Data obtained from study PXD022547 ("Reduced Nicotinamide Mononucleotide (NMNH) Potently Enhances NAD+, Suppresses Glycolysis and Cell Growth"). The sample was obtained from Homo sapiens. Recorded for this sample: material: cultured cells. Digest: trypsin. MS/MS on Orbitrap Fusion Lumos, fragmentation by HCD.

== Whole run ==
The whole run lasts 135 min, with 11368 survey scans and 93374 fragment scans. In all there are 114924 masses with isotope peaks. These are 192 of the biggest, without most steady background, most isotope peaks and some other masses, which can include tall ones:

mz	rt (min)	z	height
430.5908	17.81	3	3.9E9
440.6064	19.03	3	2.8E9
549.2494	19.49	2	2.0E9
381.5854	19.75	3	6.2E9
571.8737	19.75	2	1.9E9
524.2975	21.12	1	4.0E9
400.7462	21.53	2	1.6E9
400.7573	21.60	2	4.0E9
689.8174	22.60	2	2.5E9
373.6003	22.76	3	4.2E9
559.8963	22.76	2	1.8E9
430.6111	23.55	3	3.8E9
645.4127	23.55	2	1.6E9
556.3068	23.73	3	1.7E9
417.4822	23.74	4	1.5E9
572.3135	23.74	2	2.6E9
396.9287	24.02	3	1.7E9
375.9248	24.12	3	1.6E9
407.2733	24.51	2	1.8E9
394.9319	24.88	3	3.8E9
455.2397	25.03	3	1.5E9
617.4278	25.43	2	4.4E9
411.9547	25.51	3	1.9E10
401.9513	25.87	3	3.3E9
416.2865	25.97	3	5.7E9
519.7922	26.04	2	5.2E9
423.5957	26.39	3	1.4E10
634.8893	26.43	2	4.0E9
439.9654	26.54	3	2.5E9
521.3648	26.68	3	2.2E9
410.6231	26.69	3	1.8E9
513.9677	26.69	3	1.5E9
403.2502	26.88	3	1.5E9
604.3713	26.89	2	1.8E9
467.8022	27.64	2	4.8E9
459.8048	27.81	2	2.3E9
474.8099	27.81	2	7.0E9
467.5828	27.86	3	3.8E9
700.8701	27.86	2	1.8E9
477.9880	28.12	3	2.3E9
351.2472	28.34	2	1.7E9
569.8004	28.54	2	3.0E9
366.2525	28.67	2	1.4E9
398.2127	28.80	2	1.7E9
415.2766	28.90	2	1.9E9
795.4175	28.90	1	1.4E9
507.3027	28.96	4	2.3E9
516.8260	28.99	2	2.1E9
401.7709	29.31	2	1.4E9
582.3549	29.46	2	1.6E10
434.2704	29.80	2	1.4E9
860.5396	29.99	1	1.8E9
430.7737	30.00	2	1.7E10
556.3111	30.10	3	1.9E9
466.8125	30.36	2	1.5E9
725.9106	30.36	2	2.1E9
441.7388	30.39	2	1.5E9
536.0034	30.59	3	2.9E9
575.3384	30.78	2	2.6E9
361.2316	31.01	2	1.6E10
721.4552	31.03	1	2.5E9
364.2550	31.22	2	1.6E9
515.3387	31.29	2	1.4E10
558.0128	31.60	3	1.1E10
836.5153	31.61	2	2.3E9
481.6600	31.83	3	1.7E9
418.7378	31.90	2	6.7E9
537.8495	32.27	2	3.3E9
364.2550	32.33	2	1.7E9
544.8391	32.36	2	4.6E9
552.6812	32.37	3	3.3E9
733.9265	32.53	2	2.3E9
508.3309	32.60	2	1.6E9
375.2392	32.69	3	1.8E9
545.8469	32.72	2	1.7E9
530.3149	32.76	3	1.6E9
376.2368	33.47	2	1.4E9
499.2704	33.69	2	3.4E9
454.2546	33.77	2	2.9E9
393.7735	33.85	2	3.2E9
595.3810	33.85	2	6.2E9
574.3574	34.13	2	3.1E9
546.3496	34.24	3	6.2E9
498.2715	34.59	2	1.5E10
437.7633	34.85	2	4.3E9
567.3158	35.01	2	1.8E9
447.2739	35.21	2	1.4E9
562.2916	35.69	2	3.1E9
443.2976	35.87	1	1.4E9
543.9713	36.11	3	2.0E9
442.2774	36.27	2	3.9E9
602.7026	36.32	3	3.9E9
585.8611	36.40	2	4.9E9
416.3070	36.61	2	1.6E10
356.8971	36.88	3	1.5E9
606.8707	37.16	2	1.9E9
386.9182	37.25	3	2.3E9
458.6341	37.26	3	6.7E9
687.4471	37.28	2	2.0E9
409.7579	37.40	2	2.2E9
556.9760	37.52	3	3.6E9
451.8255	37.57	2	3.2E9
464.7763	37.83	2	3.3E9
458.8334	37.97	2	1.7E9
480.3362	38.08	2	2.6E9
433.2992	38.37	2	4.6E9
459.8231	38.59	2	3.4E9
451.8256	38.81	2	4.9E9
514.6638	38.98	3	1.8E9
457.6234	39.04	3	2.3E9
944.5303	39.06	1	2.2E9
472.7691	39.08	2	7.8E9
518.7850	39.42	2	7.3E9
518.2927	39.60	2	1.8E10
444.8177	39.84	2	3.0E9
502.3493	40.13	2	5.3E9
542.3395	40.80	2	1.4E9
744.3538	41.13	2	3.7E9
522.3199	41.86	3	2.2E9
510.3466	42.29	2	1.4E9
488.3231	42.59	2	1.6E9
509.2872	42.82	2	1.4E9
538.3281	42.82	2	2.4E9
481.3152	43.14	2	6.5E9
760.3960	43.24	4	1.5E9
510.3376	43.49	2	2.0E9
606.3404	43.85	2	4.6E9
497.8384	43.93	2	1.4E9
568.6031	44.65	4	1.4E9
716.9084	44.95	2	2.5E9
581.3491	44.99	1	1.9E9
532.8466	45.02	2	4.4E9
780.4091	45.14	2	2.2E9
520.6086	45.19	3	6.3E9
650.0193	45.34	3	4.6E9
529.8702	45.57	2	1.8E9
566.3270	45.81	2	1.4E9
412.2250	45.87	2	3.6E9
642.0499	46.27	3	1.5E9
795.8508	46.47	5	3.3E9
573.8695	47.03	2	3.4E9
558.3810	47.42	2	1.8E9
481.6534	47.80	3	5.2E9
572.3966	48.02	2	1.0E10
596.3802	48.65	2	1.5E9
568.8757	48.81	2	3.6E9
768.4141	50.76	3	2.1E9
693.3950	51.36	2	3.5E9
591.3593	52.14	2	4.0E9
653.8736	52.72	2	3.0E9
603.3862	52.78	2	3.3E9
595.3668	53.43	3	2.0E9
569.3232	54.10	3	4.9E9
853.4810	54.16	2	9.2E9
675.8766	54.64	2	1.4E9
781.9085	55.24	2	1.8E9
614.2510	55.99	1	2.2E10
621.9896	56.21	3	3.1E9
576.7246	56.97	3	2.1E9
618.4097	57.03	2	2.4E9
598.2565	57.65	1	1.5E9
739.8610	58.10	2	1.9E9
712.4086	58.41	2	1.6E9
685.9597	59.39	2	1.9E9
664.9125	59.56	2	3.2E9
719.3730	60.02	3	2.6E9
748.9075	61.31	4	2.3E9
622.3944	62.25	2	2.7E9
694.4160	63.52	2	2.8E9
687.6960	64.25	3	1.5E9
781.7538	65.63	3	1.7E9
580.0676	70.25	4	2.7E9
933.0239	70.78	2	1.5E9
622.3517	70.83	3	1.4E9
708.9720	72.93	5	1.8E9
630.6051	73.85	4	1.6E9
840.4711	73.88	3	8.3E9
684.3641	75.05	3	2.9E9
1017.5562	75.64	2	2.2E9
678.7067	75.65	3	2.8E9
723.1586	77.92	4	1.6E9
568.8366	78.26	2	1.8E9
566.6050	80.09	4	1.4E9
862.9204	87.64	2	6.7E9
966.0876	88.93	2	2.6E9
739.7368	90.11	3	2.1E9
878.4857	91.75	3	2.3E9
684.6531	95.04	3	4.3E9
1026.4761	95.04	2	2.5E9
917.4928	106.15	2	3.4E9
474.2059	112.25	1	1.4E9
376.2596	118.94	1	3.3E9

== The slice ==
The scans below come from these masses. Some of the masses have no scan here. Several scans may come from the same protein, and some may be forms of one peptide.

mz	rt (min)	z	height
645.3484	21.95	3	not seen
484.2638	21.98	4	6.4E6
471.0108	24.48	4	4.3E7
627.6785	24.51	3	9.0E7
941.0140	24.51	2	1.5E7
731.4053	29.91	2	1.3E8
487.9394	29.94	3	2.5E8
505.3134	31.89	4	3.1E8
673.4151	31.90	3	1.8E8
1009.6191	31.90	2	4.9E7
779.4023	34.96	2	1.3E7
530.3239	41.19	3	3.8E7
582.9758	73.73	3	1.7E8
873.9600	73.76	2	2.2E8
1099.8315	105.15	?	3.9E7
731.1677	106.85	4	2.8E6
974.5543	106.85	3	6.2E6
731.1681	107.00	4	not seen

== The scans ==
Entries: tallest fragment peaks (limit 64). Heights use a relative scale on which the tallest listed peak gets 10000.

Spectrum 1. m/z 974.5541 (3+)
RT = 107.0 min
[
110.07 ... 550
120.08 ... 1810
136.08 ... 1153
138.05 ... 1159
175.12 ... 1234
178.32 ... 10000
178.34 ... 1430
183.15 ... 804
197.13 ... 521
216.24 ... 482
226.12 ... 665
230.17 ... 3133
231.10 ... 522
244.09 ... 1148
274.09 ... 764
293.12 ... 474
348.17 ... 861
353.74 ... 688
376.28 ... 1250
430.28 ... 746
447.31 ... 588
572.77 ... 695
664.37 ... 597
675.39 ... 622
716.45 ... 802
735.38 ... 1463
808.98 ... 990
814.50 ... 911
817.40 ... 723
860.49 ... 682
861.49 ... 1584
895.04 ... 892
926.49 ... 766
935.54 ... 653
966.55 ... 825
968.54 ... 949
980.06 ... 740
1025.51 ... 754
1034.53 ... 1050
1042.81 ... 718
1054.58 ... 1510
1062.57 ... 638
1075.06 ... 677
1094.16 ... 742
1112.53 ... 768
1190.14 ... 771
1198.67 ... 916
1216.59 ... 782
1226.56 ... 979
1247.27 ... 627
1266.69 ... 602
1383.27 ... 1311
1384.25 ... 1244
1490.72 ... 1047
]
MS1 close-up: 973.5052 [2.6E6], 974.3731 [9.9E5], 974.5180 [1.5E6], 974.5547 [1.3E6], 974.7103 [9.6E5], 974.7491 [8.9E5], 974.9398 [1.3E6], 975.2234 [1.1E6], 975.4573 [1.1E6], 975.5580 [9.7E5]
First choice: [TMT6plex]-SLIGVDK[TMT6plex]FLGQATVALDEVFGAGR
Posterior probability: 90%
Other candidates: -
Explained peaks:
mz,ion
175.12,y1
735.38,y7
1034.53,y10
1054.58,y18++
1190.14,y21++
430.28,b2
814.50,b6
716.45,b9++
808.98,b11++
895.04,b13++
1094.16,b17++
968.54,prec-H2O+++
120.08,immonium F
230.17,whole tag

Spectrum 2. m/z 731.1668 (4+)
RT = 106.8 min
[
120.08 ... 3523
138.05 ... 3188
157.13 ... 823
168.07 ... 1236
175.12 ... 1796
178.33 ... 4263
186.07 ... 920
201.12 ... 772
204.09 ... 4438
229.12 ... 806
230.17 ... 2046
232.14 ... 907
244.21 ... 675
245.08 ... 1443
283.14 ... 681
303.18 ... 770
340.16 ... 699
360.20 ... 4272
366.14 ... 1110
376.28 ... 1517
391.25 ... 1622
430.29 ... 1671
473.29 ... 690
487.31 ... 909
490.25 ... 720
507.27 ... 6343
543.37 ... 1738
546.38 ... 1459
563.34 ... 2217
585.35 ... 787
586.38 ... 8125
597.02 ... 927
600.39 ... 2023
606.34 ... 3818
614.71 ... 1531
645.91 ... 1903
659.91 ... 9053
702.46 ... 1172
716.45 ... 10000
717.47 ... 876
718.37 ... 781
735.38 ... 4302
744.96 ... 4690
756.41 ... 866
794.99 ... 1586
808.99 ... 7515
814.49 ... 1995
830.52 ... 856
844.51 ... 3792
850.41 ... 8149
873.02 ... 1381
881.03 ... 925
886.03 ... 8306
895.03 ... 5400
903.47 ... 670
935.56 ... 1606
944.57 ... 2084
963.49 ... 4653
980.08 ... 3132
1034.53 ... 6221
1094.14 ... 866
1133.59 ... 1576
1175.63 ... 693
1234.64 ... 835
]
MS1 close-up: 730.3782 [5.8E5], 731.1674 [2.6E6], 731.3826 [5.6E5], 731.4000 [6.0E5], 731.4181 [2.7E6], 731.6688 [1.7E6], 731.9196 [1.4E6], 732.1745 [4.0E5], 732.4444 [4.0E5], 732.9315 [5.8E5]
The same neutral mass as scan 1, in a different charge state and at about the same time. Recurring here: scan 1's b6, b9++, b11++, b13++, b17++, y1, y7 and y10.
First choice: [TMT6plex]-SLIGVDK[TMT6plex]FLGQATVALDEVFGAGR
Posterior probability: 99%
Other candidates: -
Explained peaks:
mz,ion
175.12,y1
232.14,y2
303.18,y3
360.20,y4
507.27,y5
606.34,y6
735.38,y7
850.41,y8
963.49,y9
1034.53,y10
1133.59,y11
1234.64,y12
430.29,b2
543.37,b3
600.39,b4
814.49,b6
586.38,b7++
659.91,b8++
716.45,b9++
744.96,b10++
808.99,b11++
844.51,b12++
895.03,b13++
944.57,b14++
980.08,b15++
1094.14,b17++
490.25,y5-NH3
886.03,b13-H2O++
935.56,b14-H2O++
201.12,int(TV)
229.12,int(LD)
245.08,int(DE)
473.29,int(DK[TMT6plex])
120.08,immonium F
230.17,whole tag

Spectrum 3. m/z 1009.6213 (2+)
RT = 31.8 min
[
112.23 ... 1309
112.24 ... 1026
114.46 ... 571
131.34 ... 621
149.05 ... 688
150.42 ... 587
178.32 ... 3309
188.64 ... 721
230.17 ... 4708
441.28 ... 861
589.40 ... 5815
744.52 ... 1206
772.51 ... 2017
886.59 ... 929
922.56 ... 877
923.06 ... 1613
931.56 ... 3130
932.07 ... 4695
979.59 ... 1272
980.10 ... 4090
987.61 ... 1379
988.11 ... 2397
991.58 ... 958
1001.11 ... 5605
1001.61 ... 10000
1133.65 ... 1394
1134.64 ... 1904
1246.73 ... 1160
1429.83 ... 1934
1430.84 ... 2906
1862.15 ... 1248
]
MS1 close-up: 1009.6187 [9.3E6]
First choice: [TMT6plex]-ANK[TMT6plex]ITITNDK[TMT6plex]GR
Posterior probability: 90%
Other candidates: -
Explained peaks:
mz,ion
589.40,y3
1133.65,y8
1246.73,y9
772.51,b3
1429.83,b9
922.56,b11++
744.52,a3
1001.11,prec-NH3++
230.17,whole tag
923.06,b11++ isotope
1001.61,prec-NH3++ isotope
1430.84,b9 isotope

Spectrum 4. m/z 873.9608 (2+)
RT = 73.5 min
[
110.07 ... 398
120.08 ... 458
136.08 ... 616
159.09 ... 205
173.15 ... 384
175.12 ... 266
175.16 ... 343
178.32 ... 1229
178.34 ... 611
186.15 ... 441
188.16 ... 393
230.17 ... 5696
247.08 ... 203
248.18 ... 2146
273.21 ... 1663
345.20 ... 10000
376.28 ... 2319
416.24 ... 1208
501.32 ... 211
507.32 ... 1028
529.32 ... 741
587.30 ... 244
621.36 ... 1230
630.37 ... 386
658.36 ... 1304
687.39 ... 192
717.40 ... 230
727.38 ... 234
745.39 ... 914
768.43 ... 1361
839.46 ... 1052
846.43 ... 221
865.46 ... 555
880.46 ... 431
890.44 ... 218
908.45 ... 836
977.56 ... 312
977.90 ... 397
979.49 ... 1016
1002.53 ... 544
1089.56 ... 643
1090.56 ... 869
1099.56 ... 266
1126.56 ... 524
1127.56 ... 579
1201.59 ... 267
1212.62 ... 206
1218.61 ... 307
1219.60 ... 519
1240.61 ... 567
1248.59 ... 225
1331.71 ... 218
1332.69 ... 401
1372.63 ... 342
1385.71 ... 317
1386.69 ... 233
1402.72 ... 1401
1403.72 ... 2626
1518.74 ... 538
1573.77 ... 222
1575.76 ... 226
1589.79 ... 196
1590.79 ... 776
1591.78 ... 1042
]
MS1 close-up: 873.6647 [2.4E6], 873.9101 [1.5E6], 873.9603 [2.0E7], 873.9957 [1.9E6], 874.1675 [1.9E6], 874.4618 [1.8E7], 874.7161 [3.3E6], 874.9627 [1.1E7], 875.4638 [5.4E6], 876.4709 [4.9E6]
First choice: [TMT6plex]-N[Deamidated]ALESYAFNMK[TMT6plex]
Posterior probability: 99%
Other candidates: -
Explained peaks:
mz,ion
376.28,y1
507.32,y2
621.36,y3
768.43,y4
839.46,y5
1002.53,y6
1089.56,y7
1218.61,y8
1402.72,y10
345.20,b1
416.24,b2
529.32,b3
658.36,b4
745.39,b5
908.45,b6
979.49,b7
1126.56,b8
1240.61,b9
1201.59,y8-NH3
1385.71,y10-NH3
727.38,b5-H2O
890.44,b6-H2O
501.32,a3
630.37,a4
717.40,a5
880.46,a6
865.46,prec-NH3++
120.08,immonium F
136.08,immonium Y
230.17,whole tag
1090.56,y7 isotope
1127.56,b8 isotope

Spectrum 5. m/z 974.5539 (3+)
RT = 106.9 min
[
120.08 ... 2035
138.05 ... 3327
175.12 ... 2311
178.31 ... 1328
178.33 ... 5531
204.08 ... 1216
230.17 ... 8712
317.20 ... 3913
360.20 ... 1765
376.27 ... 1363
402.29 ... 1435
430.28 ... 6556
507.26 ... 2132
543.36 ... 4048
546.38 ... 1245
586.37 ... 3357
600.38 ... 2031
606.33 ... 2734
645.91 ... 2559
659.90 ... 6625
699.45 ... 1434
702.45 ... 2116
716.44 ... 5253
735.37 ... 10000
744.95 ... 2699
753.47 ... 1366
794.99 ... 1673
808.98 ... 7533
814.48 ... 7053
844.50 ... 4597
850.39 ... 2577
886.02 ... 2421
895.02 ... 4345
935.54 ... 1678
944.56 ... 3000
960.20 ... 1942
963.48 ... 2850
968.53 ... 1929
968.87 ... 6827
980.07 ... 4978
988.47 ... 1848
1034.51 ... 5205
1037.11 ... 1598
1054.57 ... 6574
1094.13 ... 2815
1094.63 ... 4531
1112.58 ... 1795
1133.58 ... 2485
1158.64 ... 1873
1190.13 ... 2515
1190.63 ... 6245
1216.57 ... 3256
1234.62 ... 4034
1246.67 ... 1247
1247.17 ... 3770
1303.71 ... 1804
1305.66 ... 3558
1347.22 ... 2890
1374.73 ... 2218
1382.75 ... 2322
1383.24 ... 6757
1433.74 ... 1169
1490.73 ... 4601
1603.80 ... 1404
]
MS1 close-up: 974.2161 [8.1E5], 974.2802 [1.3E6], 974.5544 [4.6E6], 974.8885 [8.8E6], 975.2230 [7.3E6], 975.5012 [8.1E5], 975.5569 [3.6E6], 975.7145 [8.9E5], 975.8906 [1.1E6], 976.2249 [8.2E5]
Same precursor as scan 1 and at about the same time. The peaks in common include scan 1's b9++, b11++, b13++, y1, y7, y10, y18++ and y21++.
First choice: [TMT6plex]-SLIGVDK[TMT6plex]FLGQATVALDEVFGAGR
Posterior probability: 99%
Other candidates: -
Explained peaks:
mz,ion
175.12,y1
360.20,y4
507.26,y5
606.33,y6
735.37,y7
850.39,y8
963.48,y9
1034.51,y10
1133.58,y11
1234.62,y12
1305.66,y13
1490.73,y15
1054.57,y18++
1190.13,y21++
1246.67,y22++
317.20,b1
430.28,b2
543.36,b3
600.38,b4
699.45,b5
814.48,b6
586.37,b7++
659.90,b8++
716.44,b9++
744.95,b10++
808.98,b11++
844.50,b12++
895.02,b13++
944.56,b14++
980.07,b15++
1094.13,b17++
1158.64,b18++
886.02,b13-H2O++
935.54,b14-H2O++
402.29,a2
968.53,prec-H2O+++
968.87,prec-NH3+++
120.08,immonium F
230.17,whole tag
1094.63,b17++ isotope
1190.63,y21++ isotope

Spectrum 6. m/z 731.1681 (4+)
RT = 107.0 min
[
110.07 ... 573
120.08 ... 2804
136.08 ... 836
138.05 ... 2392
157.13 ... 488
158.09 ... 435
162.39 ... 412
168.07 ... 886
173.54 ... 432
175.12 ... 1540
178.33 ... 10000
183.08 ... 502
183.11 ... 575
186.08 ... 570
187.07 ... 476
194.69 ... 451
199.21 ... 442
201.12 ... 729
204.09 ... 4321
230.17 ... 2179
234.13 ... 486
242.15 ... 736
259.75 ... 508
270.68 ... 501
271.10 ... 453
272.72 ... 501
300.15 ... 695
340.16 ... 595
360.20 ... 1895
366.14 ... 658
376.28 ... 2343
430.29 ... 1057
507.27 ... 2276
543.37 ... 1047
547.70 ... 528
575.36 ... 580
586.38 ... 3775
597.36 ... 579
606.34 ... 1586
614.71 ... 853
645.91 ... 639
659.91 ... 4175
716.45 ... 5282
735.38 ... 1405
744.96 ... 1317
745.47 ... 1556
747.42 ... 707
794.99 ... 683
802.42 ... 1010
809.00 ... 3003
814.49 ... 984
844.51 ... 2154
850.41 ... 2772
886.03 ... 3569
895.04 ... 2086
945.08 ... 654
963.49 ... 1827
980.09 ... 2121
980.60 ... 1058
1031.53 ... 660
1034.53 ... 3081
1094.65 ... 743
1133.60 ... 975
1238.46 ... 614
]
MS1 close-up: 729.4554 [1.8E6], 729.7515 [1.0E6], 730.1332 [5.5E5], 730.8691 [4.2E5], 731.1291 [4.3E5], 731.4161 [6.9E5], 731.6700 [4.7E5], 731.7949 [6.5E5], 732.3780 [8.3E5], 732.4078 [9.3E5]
The same neutral mass as scan 1, in a different charge state and at about the same time. The peaks in common include scan 1's b2, b6, b9++, b11++, b13++, y1, y7 and y10.
First choice: [TMT6plex]-SLIGVDK[TMT6plex]FLGQATVALDEVFGAGR
Posterior probability: 99%
Other candidates: -
Explained peaks:
mz,ion
175.12,y1
360.20,y4
507.27,y5
606.34,y6
735.38,y7
850.41,y8
963.49,y9
1034.53,y10
1133.60,y11
802.42,y16++
430.29,b2
543.37,b3
814.49,b6
586.38,b7++
659.91,b8++
716.45,b9++
744.96,b10++
809.00,b11++
844.51,b12++
895.04,b13++
980.09,b15++
158.09,y1-NH3
886.03,b13-H2O++
183.11,int(TV-H2O)
201.12,int(TV)
300.15,int(ALD)
120.08,immonium F
230.17,whole tag
745.47,b10++ isotope

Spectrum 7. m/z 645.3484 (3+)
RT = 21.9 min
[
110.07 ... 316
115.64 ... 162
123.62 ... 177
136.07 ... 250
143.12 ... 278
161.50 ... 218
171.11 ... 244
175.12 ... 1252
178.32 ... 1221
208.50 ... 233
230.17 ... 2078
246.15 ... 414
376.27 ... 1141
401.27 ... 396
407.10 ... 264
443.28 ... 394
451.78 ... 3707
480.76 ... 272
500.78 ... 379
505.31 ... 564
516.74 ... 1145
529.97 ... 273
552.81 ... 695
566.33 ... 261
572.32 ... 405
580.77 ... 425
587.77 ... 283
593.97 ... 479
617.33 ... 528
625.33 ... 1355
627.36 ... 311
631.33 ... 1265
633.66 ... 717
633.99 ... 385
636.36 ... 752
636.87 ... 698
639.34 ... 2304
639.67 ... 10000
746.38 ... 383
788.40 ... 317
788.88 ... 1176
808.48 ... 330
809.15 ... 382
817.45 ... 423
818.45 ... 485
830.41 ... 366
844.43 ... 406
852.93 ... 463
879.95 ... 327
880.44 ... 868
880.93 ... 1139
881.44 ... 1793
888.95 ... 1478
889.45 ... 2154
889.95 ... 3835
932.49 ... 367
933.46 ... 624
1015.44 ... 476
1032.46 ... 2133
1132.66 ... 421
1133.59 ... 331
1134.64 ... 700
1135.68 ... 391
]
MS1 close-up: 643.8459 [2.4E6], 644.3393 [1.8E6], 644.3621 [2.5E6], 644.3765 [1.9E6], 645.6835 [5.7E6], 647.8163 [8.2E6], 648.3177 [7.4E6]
First choice: [TMT6plex]-GREEESDQIREK[TMT6plex]
Posterior probability: 99%
Other candidates: -
Explained peaks:
mz,ion
376.27,y1
505.31,y2
451.78,y5++
552.81,y7++
617.33,y8++
746.38,y10++
443.28,b2
572.32,b3
830.41,b5
1032.46,b7
516.74,b7++
580.77,b8++
500.78,y6-NH3++
1015.44,b7-NH3
639.34,prec-H2O+++
639.67,prec-NH3+++
230.17,whole tag

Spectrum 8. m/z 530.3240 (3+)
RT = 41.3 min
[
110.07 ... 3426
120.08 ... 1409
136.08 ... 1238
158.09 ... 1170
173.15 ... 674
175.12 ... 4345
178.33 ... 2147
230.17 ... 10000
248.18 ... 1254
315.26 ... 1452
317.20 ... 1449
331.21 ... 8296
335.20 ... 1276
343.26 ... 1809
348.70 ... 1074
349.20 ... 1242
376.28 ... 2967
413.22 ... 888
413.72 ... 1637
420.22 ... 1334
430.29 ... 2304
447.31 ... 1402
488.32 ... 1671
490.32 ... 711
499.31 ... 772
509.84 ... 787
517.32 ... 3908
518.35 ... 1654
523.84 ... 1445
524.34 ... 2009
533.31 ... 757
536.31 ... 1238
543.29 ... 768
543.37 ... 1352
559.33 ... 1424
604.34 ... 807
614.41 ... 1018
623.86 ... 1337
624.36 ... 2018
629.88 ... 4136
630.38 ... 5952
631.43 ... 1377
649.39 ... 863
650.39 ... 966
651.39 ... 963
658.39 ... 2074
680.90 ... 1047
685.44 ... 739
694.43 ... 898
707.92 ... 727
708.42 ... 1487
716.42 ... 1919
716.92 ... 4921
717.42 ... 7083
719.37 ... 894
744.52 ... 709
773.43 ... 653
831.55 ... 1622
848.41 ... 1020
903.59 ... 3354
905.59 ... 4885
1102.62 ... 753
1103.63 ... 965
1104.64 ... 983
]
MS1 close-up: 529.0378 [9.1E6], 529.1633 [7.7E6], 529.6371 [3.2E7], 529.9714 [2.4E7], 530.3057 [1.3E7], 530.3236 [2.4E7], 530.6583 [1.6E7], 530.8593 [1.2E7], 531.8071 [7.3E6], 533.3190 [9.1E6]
First choice: [TMT6plex]-IFQK[TMT6plex]APDGVR
Posterior probability: 99%
Other candidates: -
Explained peaks:
mz,ion
175.12,y1
331.21,y3
543.29,y5
623.86,y9++
343.26,b1
490.32,b2
488.32,b4++
523.84,b5++
629.88,b7++
658.39,b8++
158.09,y1-NH3
649.39,b8-H2O++
315.26,a1
120.08,immonium F
230.17,whole tag
624.36,y9++ isotope
630.38,b7++ isotope

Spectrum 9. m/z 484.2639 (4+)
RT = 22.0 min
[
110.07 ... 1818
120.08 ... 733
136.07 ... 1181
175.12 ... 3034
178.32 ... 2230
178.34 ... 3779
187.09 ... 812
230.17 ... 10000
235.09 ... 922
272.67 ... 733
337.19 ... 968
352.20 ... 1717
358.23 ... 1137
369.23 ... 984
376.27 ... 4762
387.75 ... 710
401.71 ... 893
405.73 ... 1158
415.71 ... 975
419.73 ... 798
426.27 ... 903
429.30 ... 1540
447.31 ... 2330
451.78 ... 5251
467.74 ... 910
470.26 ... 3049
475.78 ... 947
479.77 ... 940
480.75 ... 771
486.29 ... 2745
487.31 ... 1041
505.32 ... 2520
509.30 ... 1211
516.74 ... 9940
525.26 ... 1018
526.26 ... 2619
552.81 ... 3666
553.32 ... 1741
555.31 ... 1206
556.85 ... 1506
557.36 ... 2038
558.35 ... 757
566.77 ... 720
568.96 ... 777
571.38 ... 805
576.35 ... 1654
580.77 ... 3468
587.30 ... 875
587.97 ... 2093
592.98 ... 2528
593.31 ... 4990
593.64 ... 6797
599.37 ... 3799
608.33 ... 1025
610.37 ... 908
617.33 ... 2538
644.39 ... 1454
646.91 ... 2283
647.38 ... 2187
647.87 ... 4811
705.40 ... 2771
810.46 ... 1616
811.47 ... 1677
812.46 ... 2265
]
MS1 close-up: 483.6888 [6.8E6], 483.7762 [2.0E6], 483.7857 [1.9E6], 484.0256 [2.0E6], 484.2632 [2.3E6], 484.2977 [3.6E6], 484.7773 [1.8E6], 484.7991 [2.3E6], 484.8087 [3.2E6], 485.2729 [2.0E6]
Same neutral mass as scan 7, at another charge and at about the same time. Shared peaks include that scan's b7++, b8++, y1, y2, y5++, y7++ and y8++.
First choice: [TMT6plex]-GREEESDQIREK[TMT6plex]
Posterior probability: 99%
Other candidates: -
Explained peaks:
mz,ion
376.27,y1
505.32,y2
387.75,y4++
451.78,y5++
509.30,y6++
552.81,y7++
617.33,y8++
415.71,b5++
516.74,b7++
580.77,b8++
487.31,y2-H2O
644.39,y3-NH3
608.33,y8-H2O++
426.27,b2-NH3
555.31,b3-NH3
230.17,whole tag

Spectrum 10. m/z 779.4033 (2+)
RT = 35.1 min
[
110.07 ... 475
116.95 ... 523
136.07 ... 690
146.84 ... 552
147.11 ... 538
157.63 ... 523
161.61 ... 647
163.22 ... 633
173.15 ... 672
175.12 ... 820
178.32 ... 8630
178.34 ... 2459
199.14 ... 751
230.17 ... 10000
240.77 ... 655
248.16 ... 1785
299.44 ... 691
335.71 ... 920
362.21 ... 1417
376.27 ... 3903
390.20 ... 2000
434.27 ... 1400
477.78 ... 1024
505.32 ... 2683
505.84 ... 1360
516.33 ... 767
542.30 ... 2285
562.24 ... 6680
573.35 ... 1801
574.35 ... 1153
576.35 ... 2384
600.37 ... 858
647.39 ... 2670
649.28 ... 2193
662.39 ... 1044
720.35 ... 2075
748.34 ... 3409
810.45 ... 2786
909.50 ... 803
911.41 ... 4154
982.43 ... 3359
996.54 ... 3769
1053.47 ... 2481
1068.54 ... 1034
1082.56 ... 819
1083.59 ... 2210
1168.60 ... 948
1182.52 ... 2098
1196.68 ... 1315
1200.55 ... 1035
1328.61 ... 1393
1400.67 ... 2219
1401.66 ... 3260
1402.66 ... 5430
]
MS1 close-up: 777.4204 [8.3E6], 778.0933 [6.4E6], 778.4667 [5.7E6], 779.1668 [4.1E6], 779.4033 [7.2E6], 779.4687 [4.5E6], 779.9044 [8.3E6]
First choice: [TMT6plex]-C[Carbamidomethyl]GDSVYAAEK[TMT6plex]
Posterior probability: 99%
Other candidates: -
Explained peaks:
mz,ion
376.27,y1
505.32,y2
576.35,y3
647.39,y4
810.45,y5
996.54,y7
1168.60,y9
390.20,b1
562.24,b3
649.28,b4
748.34,b5
911.41,b6
982.43,b7
1053.47,b8
1182.52,b9
362.21,a1
720.35,a5
136.07,immonium Y
230.17,whole tag

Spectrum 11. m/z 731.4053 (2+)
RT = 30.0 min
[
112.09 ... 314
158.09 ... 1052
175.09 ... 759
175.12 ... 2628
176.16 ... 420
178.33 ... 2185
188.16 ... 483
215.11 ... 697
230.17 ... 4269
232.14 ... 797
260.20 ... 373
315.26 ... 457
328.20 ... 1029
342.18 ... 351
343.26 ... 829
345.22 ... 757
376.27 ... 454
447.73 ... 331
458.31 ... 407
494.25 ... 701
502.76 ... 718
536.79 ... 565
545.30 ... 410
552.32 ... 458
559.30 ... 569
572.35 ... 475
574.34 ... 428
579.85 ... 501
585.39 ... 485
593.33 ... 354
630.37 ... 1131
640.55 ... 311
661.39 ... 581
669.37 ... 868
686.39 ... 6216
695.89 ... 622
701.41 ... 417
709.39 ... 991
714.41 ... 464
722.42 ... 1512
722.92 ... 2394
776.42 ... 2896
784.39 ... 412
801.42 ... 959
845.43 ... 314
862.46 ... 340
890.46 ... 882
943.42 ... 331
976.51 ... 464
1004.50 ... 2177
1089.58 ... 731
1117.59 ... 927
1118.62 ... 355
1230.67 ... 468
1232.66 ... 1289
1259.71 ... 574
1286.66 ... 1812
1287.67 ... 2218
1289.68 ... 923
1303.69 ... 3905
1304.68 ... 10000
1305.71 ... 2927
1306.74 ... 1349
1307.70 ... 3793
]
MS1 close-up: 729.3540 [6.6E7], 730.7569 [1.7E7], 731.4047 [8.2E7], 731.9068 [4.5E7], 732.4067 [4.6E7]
First choice: AMTK[TMT6plex]DNNLLGR
Posterior probability: 99%
Other candidates: -
Explained peaks:
mz,ion
175.12,y1
232.14,y2
345.22,y3
458.31,y4
572.35,y5
686.39,y6
801.42,y7
579.85,y8++
630.37,y9++
695.89,y10++
661.39,b4
776.42,b5
890.46,b6
1004.50,b7
502.76,b7++
1117.59,b8
559.30,b8++
1230.67,b9
158.09,y1-NH3
215.11,y2-NH3
328.20,y3-NH3
669.37,y6-NH3
784.39,y7-NH3
494.25,b7-NH3++
175.09,a2
862.46,a6
976.51,a7
342.18,int(NNL)
574.34,int(TK[TMT6plex]D)
112.09,immonium R-NH3
230.17,whole tag

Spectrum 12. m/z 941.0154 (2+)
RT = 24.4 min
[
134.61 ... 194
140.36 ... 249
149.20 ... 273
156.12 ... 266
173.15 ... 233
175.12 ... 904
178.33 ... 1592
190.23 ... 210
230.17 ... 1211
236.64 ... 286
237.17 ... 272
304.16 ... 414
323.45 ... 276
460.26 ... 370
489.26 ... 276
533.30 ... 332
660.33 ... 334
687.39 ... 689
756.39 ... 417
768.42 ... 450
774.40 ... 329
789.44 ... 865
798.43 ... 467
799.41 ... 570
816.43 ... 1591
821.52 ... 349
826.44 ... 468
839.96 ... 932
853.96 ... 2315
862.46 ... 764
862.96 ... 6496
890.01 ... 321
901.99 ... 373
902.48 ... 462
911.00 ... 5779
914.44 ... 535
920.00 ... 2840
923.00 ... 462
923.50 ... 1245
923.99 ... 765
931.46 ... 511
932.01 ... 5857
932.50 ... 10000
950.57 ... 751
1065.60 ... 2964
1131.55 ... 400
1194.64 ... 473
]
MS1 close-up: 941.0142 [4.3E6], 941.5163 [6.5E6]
First choice: [TMT6plex]-YK[TMT6plex]AEDEVQRER
Posterior probability: 99%
Other candidates: -
Explained peaks:
mz,ion
175.12,y1
304.16,y2
460.26,y3
687.39,y5
816.43,y6
931.46,y7
1131.55,y9
821.52,b3
950.57,b4
1065.60,b5
533.30,b5++
1194.64,b6
789.44,b9++
853.96,b10++
798.43,y6-H2O
799.41,y6-NH3
914.44,y7-NH3
932.01,prec-H2O++
932.50,prec-NH3++
230.17,whole tag

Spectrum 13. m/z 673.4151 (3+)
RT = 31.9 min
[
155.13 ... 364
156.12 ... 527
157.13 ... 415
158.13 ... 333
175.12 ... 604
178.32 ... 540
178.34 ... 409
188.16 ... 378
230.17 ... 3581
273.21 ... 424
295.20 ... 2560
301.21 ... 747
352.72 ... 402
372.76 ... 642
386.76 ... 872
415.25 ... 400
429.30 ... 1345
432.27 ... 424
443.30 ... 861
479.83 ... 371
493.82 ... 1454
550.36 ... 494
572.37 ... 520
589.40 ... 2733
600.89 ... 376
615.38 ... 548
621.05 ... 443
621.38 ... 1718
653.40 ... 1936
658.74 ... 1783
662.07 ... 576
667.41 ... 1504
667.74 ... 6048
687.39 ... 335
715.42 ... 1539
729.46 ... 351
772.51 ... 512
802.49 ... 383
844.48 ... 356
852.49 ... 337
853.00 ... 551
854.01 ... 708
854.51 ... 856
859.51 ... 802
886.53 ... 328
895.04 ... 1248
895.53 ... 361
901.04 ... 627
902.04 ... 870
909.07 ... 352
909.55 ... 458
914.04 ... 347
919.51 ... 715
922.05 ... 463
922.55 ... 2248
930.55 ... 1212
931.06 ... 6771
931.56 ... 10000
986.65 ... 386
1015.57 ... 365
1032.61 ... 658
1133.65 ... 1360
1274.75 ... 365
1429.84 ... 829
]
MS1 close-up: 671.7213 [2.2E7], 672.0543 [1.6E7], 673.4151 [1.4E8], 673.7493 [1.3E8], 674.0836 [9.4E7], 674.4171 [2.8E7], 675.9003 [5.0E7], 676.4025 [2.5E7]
Same neutral mass as scan 3, in a different charge state and at about the same time. Recurring here: that scan's b3, b9, y3 and y8.
First choice: [TMT6plex]-ANK[TMT6plex]ITITNDK[TMT6plex]GR
Posterior probability: 99%
Other candidates: -
Explained peaks:
mz,ion
175.12,y1
589.40,y3
295.20,y3++
352.72,y4++
919.51,y6
1032.61,y7
1133.65,y8
802.49,y10++
859.51,y11++
301.21,b1
415.25,b2
772.51,b3
386.76,b3++
443.30,b4++
986.65,b5
493.82,b5++
550.36,b6++
600.89,b7++
1429.84,b9
715.42,b9++
572.37,y3-NH3
687.39,y4-NH3
1015.57,y7-NH3
914.04,b11-NH3++
273.21,a1
667.41,prec-H2O+++
667.74,prec-NH3+++
230.17,whole tag

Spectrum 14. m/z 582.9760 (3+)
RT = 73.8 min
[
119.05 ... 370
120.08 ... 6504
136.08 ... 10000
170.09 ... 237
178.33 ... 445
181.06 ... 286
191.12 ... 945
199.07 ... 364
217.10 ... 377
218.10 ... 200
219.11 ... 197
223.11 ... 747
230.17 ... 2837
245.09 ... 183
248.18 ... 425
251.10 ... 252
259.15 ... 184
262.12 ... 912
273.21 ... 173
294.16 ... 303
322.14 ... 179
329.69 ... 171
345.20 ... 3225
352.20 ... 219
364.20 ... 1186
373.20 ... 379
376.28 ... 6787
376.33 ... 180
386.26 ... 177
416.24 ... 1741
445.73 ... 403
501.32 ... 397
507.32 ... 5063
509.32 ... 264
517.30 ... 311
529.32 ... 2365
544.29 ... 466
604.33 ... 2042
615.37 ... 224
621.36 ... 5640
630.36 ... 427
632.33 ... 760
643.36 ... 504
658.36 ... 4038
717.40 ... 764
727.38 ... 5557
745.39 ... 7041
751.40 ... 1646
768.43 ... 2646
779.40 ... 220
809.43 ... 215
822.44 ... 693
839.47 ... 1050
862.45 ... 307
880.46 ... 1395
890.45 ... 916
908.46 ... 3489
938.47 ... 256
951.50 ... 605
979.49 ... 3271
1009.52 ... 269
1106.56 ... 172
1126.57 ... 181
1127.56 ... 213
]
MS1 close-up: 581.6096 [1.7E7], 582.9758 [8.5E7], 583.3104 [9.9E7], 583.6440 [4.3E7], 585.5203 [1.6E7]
Same neutral mass as scan 4, in a different charge state and at about the same time. The peaks in common include scan 4's b6, b7, b8, y1, y2, y3, y4 and y5.
First choice: [TMT6plex]-N[Deamidated]ALESYAFNMK[TMT6plex]
Posterior probability: 99%
Other candidates: -
Explained peaks:
mz,ion
376.28,y1
507.32,y2
621.36,y3
768.43,y4
839.47,y5
345.20,b1
416.24,b2
529.32,b3
658.36,b4
745.39,b5
908.46,b6
979.49,b7
1126.57,b8
604.33,y3-NH3
751.40,y4-NH3
822.44,y5-NH3
727.38,b5-H2O
890.45,b6-H2O
501.32,a3
630.36,a4
717.40,a5
880.46,a6
951.50,a7
191.12,int(AF-CO)
219.11,int(AF)
223.11,int(SY-CO)
251.10,int(SY)
262.12,int(FN)
322.14,int(SYA)
120.08,immonium F
136.08,immonium Y
230.17,whole tag
1127.56,b8 isotope

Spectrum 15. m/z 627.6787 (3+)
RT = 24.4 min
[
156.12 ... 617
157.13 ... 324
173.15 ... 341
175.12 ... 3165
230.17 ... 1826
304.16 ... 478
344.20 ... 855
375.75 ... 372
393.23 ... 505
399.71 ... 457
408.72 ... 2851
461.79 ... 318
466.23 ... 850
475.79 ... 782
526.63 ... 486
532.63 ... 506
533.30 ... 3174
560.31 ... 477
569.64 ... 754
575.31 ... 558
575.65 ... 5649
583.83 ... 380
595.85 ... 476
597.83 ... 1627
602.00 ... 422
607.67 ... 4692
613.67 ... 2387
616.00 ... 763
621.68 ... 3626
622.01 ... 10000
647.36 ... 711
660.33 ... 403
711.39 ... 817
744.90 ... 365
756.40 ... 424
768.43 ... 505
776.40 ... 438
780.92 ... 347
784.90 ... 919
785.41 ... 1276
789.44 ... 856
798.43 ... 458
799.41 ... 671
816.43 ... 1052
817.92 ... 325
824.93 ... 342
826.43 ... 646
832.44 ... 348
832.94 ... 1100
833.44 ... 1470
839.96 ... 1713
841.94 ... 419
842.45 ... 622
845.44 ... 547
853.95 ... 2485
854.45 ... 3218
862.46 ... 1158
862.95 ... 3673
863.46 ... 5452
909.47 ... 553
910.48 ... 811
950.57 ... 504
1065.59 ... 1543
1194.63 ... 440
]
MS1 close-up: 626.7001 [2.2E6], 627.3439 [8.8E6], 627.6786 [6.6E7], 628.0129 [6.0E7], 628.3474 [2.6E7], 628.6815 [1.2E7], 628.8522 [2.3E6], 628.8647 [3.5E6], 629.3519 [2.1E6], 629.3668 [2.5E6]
The same neutral mass as scan 12, in a different charge state and at about the same time. The peaks in common include that scan's b5, b5++, b6, b9++, b10++, y1, y2 and y6.
First choice: [TMT6plex]-YK[TMT6plex]AEDEVQRER
Posterior probability: 99%
Other candidates: -
Explained peaks:
mz,ion
175.12,y1
304.16,y2
344.20,y5++
816.43,y6
408.72,y6++
466.23,y7++
744.90,y10++
393.23,b1
375.75,b2++
950.57,b4
475.79,b4++
1065.59,b5
533.30,b5++
1194.63,b6
597.83,b6++
647.36,b7++
711.39,b8++
789.44,b9++
853.95,b10++
798.43,y6-H2O
799.41,y6-NH3
399.71,y6-H2O++
780.92,b9-NH3++
845.44,b10-NH3++
621.68,prec-H2O+++
622.01,prec-NH3+++
230.17,whole tag
854.45,b10++ isotope

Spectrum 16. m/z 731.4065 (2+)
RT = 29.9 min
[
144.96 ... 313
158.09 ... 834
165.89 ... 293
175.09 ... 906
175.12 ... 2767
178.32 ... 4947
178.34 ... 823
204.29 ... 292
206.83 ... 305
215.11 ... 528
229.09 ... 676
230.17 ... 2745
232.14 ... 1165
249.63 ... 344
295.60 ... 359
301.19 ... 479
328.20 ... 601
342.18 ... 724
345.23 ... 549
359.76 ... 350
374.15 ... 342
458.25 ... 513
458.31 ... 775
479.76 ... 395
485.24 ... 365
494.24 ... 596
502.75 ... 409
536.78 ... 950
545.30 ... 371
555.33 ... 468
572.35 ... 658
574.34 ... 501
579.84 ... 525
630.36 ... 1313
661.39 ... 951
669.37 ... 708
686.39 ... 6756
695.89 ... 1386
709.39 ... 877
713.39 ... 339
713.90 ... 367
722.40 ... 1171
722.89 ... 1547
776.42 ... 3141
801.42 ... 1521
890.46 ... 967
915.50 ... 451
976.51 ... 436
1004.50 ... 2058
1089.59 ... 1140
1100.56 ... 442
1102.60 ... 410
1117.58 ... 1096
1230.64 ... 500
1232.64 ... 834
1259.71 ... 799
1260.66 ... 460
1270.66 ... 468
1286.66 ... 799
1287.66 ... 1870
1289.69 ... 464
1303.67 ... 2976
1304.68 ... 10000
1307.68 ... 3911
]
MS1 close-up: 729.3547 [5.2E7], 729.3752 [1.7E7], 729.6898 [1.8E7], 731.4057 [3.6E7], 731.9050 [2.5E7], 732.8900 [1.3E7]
Same precursor as scan 11 and at about the same time. Recurring here: scan 11's y3, y4, y5, y6, y7, y8++, y9++ and y10++.
First choice: AMTK[TMT6plex]DNNLLGR
Posterior probability: 99%
Other candidates: -
Explained peaks:
mz,ion
175.12,y1
232.14,y2
345.23,y3
458.31,y4
572.35,y5
686.39,y6
801.42,y7
579.84,y8++
630.36,y9++
695.89,y10++
661.39,b4
776.42,b5
890.46,b6
1004.50,b7
1117.58,b8
158.09,y1-NH3
215.11,y2-NH3
328.20,y3-NH3
555.33,y5-NH3
669.37,y6-NH3
494.24,b7-NH3++
1100.56,b8-NH3
1270.66,b10-NH3
175.09,a2
976.51,a7
1089.59,a8
722.40,prec-H2O++
722.89,prec-NH3++
229.09,int(NN)
342.18,int(NNL)
574.34,int(TK[TMT6plex]D)
230.17,whole tag

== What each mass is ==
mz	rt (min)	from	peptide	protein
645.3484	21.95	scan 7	[TMT6plex]-GREEESDQIREK[TMT6plex]	DHX38
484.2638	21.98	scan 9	[TMT6plex]-GREEESDQIREK[TMT6plex]	DHX38
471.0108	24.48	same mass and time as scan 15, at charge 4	[TMT6plex]-YK[TMT6plex]AEDEVQRER	HSPA1A
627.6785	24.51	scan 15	[TMT6plex]-YK[TMT6plex]AEDEVQRER	HSPA1A
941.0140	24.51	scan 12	[TMT6plex]-YK[TMT6plex]AEDEVQRER	HSPA1A
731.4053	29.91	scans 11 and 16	AMTK[TMT6plex]DNNLLGR	HSPA1A (or a close relative)
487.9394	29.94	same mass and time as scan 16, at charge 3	AMTK[TMT6plex]DNNLLGR	HSPA1A (or a close relative)
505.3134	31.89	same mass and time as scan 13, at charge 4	[TMT6plex]-ANK[TMT6plex]ITITNDK[TMT6plex]GR	HSPA1A (or a close relative)
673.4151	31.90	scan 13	[TMT6plex]-ANK[TMT6plex]ITITNDK[TMT6plex]GR	HSPA1A (or a close relative)
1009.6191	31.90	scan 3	[TMT6plex]-ANK[TMT6plex]ITITNDK[TMT6plex]GR	HSPA1A (or a close relative)
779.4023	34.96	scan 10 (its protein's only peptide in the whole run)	[TMT6plex]-C[Carbamidomethyl]GDSVYAAEK[TMT6plex]	CSRP2 (rests on one peptide)
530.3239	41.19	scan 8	[TMT6plex]-IFQK[TMT6plex]APDGVR	DHX38
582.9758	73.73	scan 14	[TMT6plex]-N[Deamidated]ALESYAFNMK[TMT6plex]	HSPA1A (or a close relative)
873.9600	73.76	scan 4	[TMT6plex]-N[Deamidated]ALESYAFNMK[TMT6plex]	HSPA1A (or a close relative)
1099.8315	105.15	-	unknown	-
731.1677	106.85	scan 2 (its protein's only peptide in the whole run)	[TMT6plex]-SLIGVDK[TMT6plex]FLGQATVALDEVFGAGR	RAB11FIP5 (rests on one peptide)
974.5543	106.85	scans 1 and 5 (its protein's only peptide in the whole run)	[TMT6plex]-SLIGVDK[TMT6plex]FLGQATVALDEVFGAGR	RAB11FIP5 (rests on one peptide)
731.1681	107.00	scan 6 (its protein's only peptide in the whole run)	[TMT6plex]-SLIGVDK[TMT6plex]FLGQATVALDEVFGAGR	RAB11FIP5 (rests on one peptide)

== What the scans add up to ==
- Scans 3, 4, 11, 12, 13, 14, 15 and 16: 4 peptides of Heat shock 70 kDa protein 1A (HSPA1A, P0DMV8). These scans cover residues 448-458, 498-509, 525-535 and 540-550 of its 641 residues. 3 of the peptides could also come from a close relative.
- Scans 7, 8 and 9: 2 peptides of Pre-mRNA-splicing factor ATP-dependent RNA helicase PRP16 (DHX38, Q92620). These scans cover residues 790-799 and 989-1000 of its 1227 residues.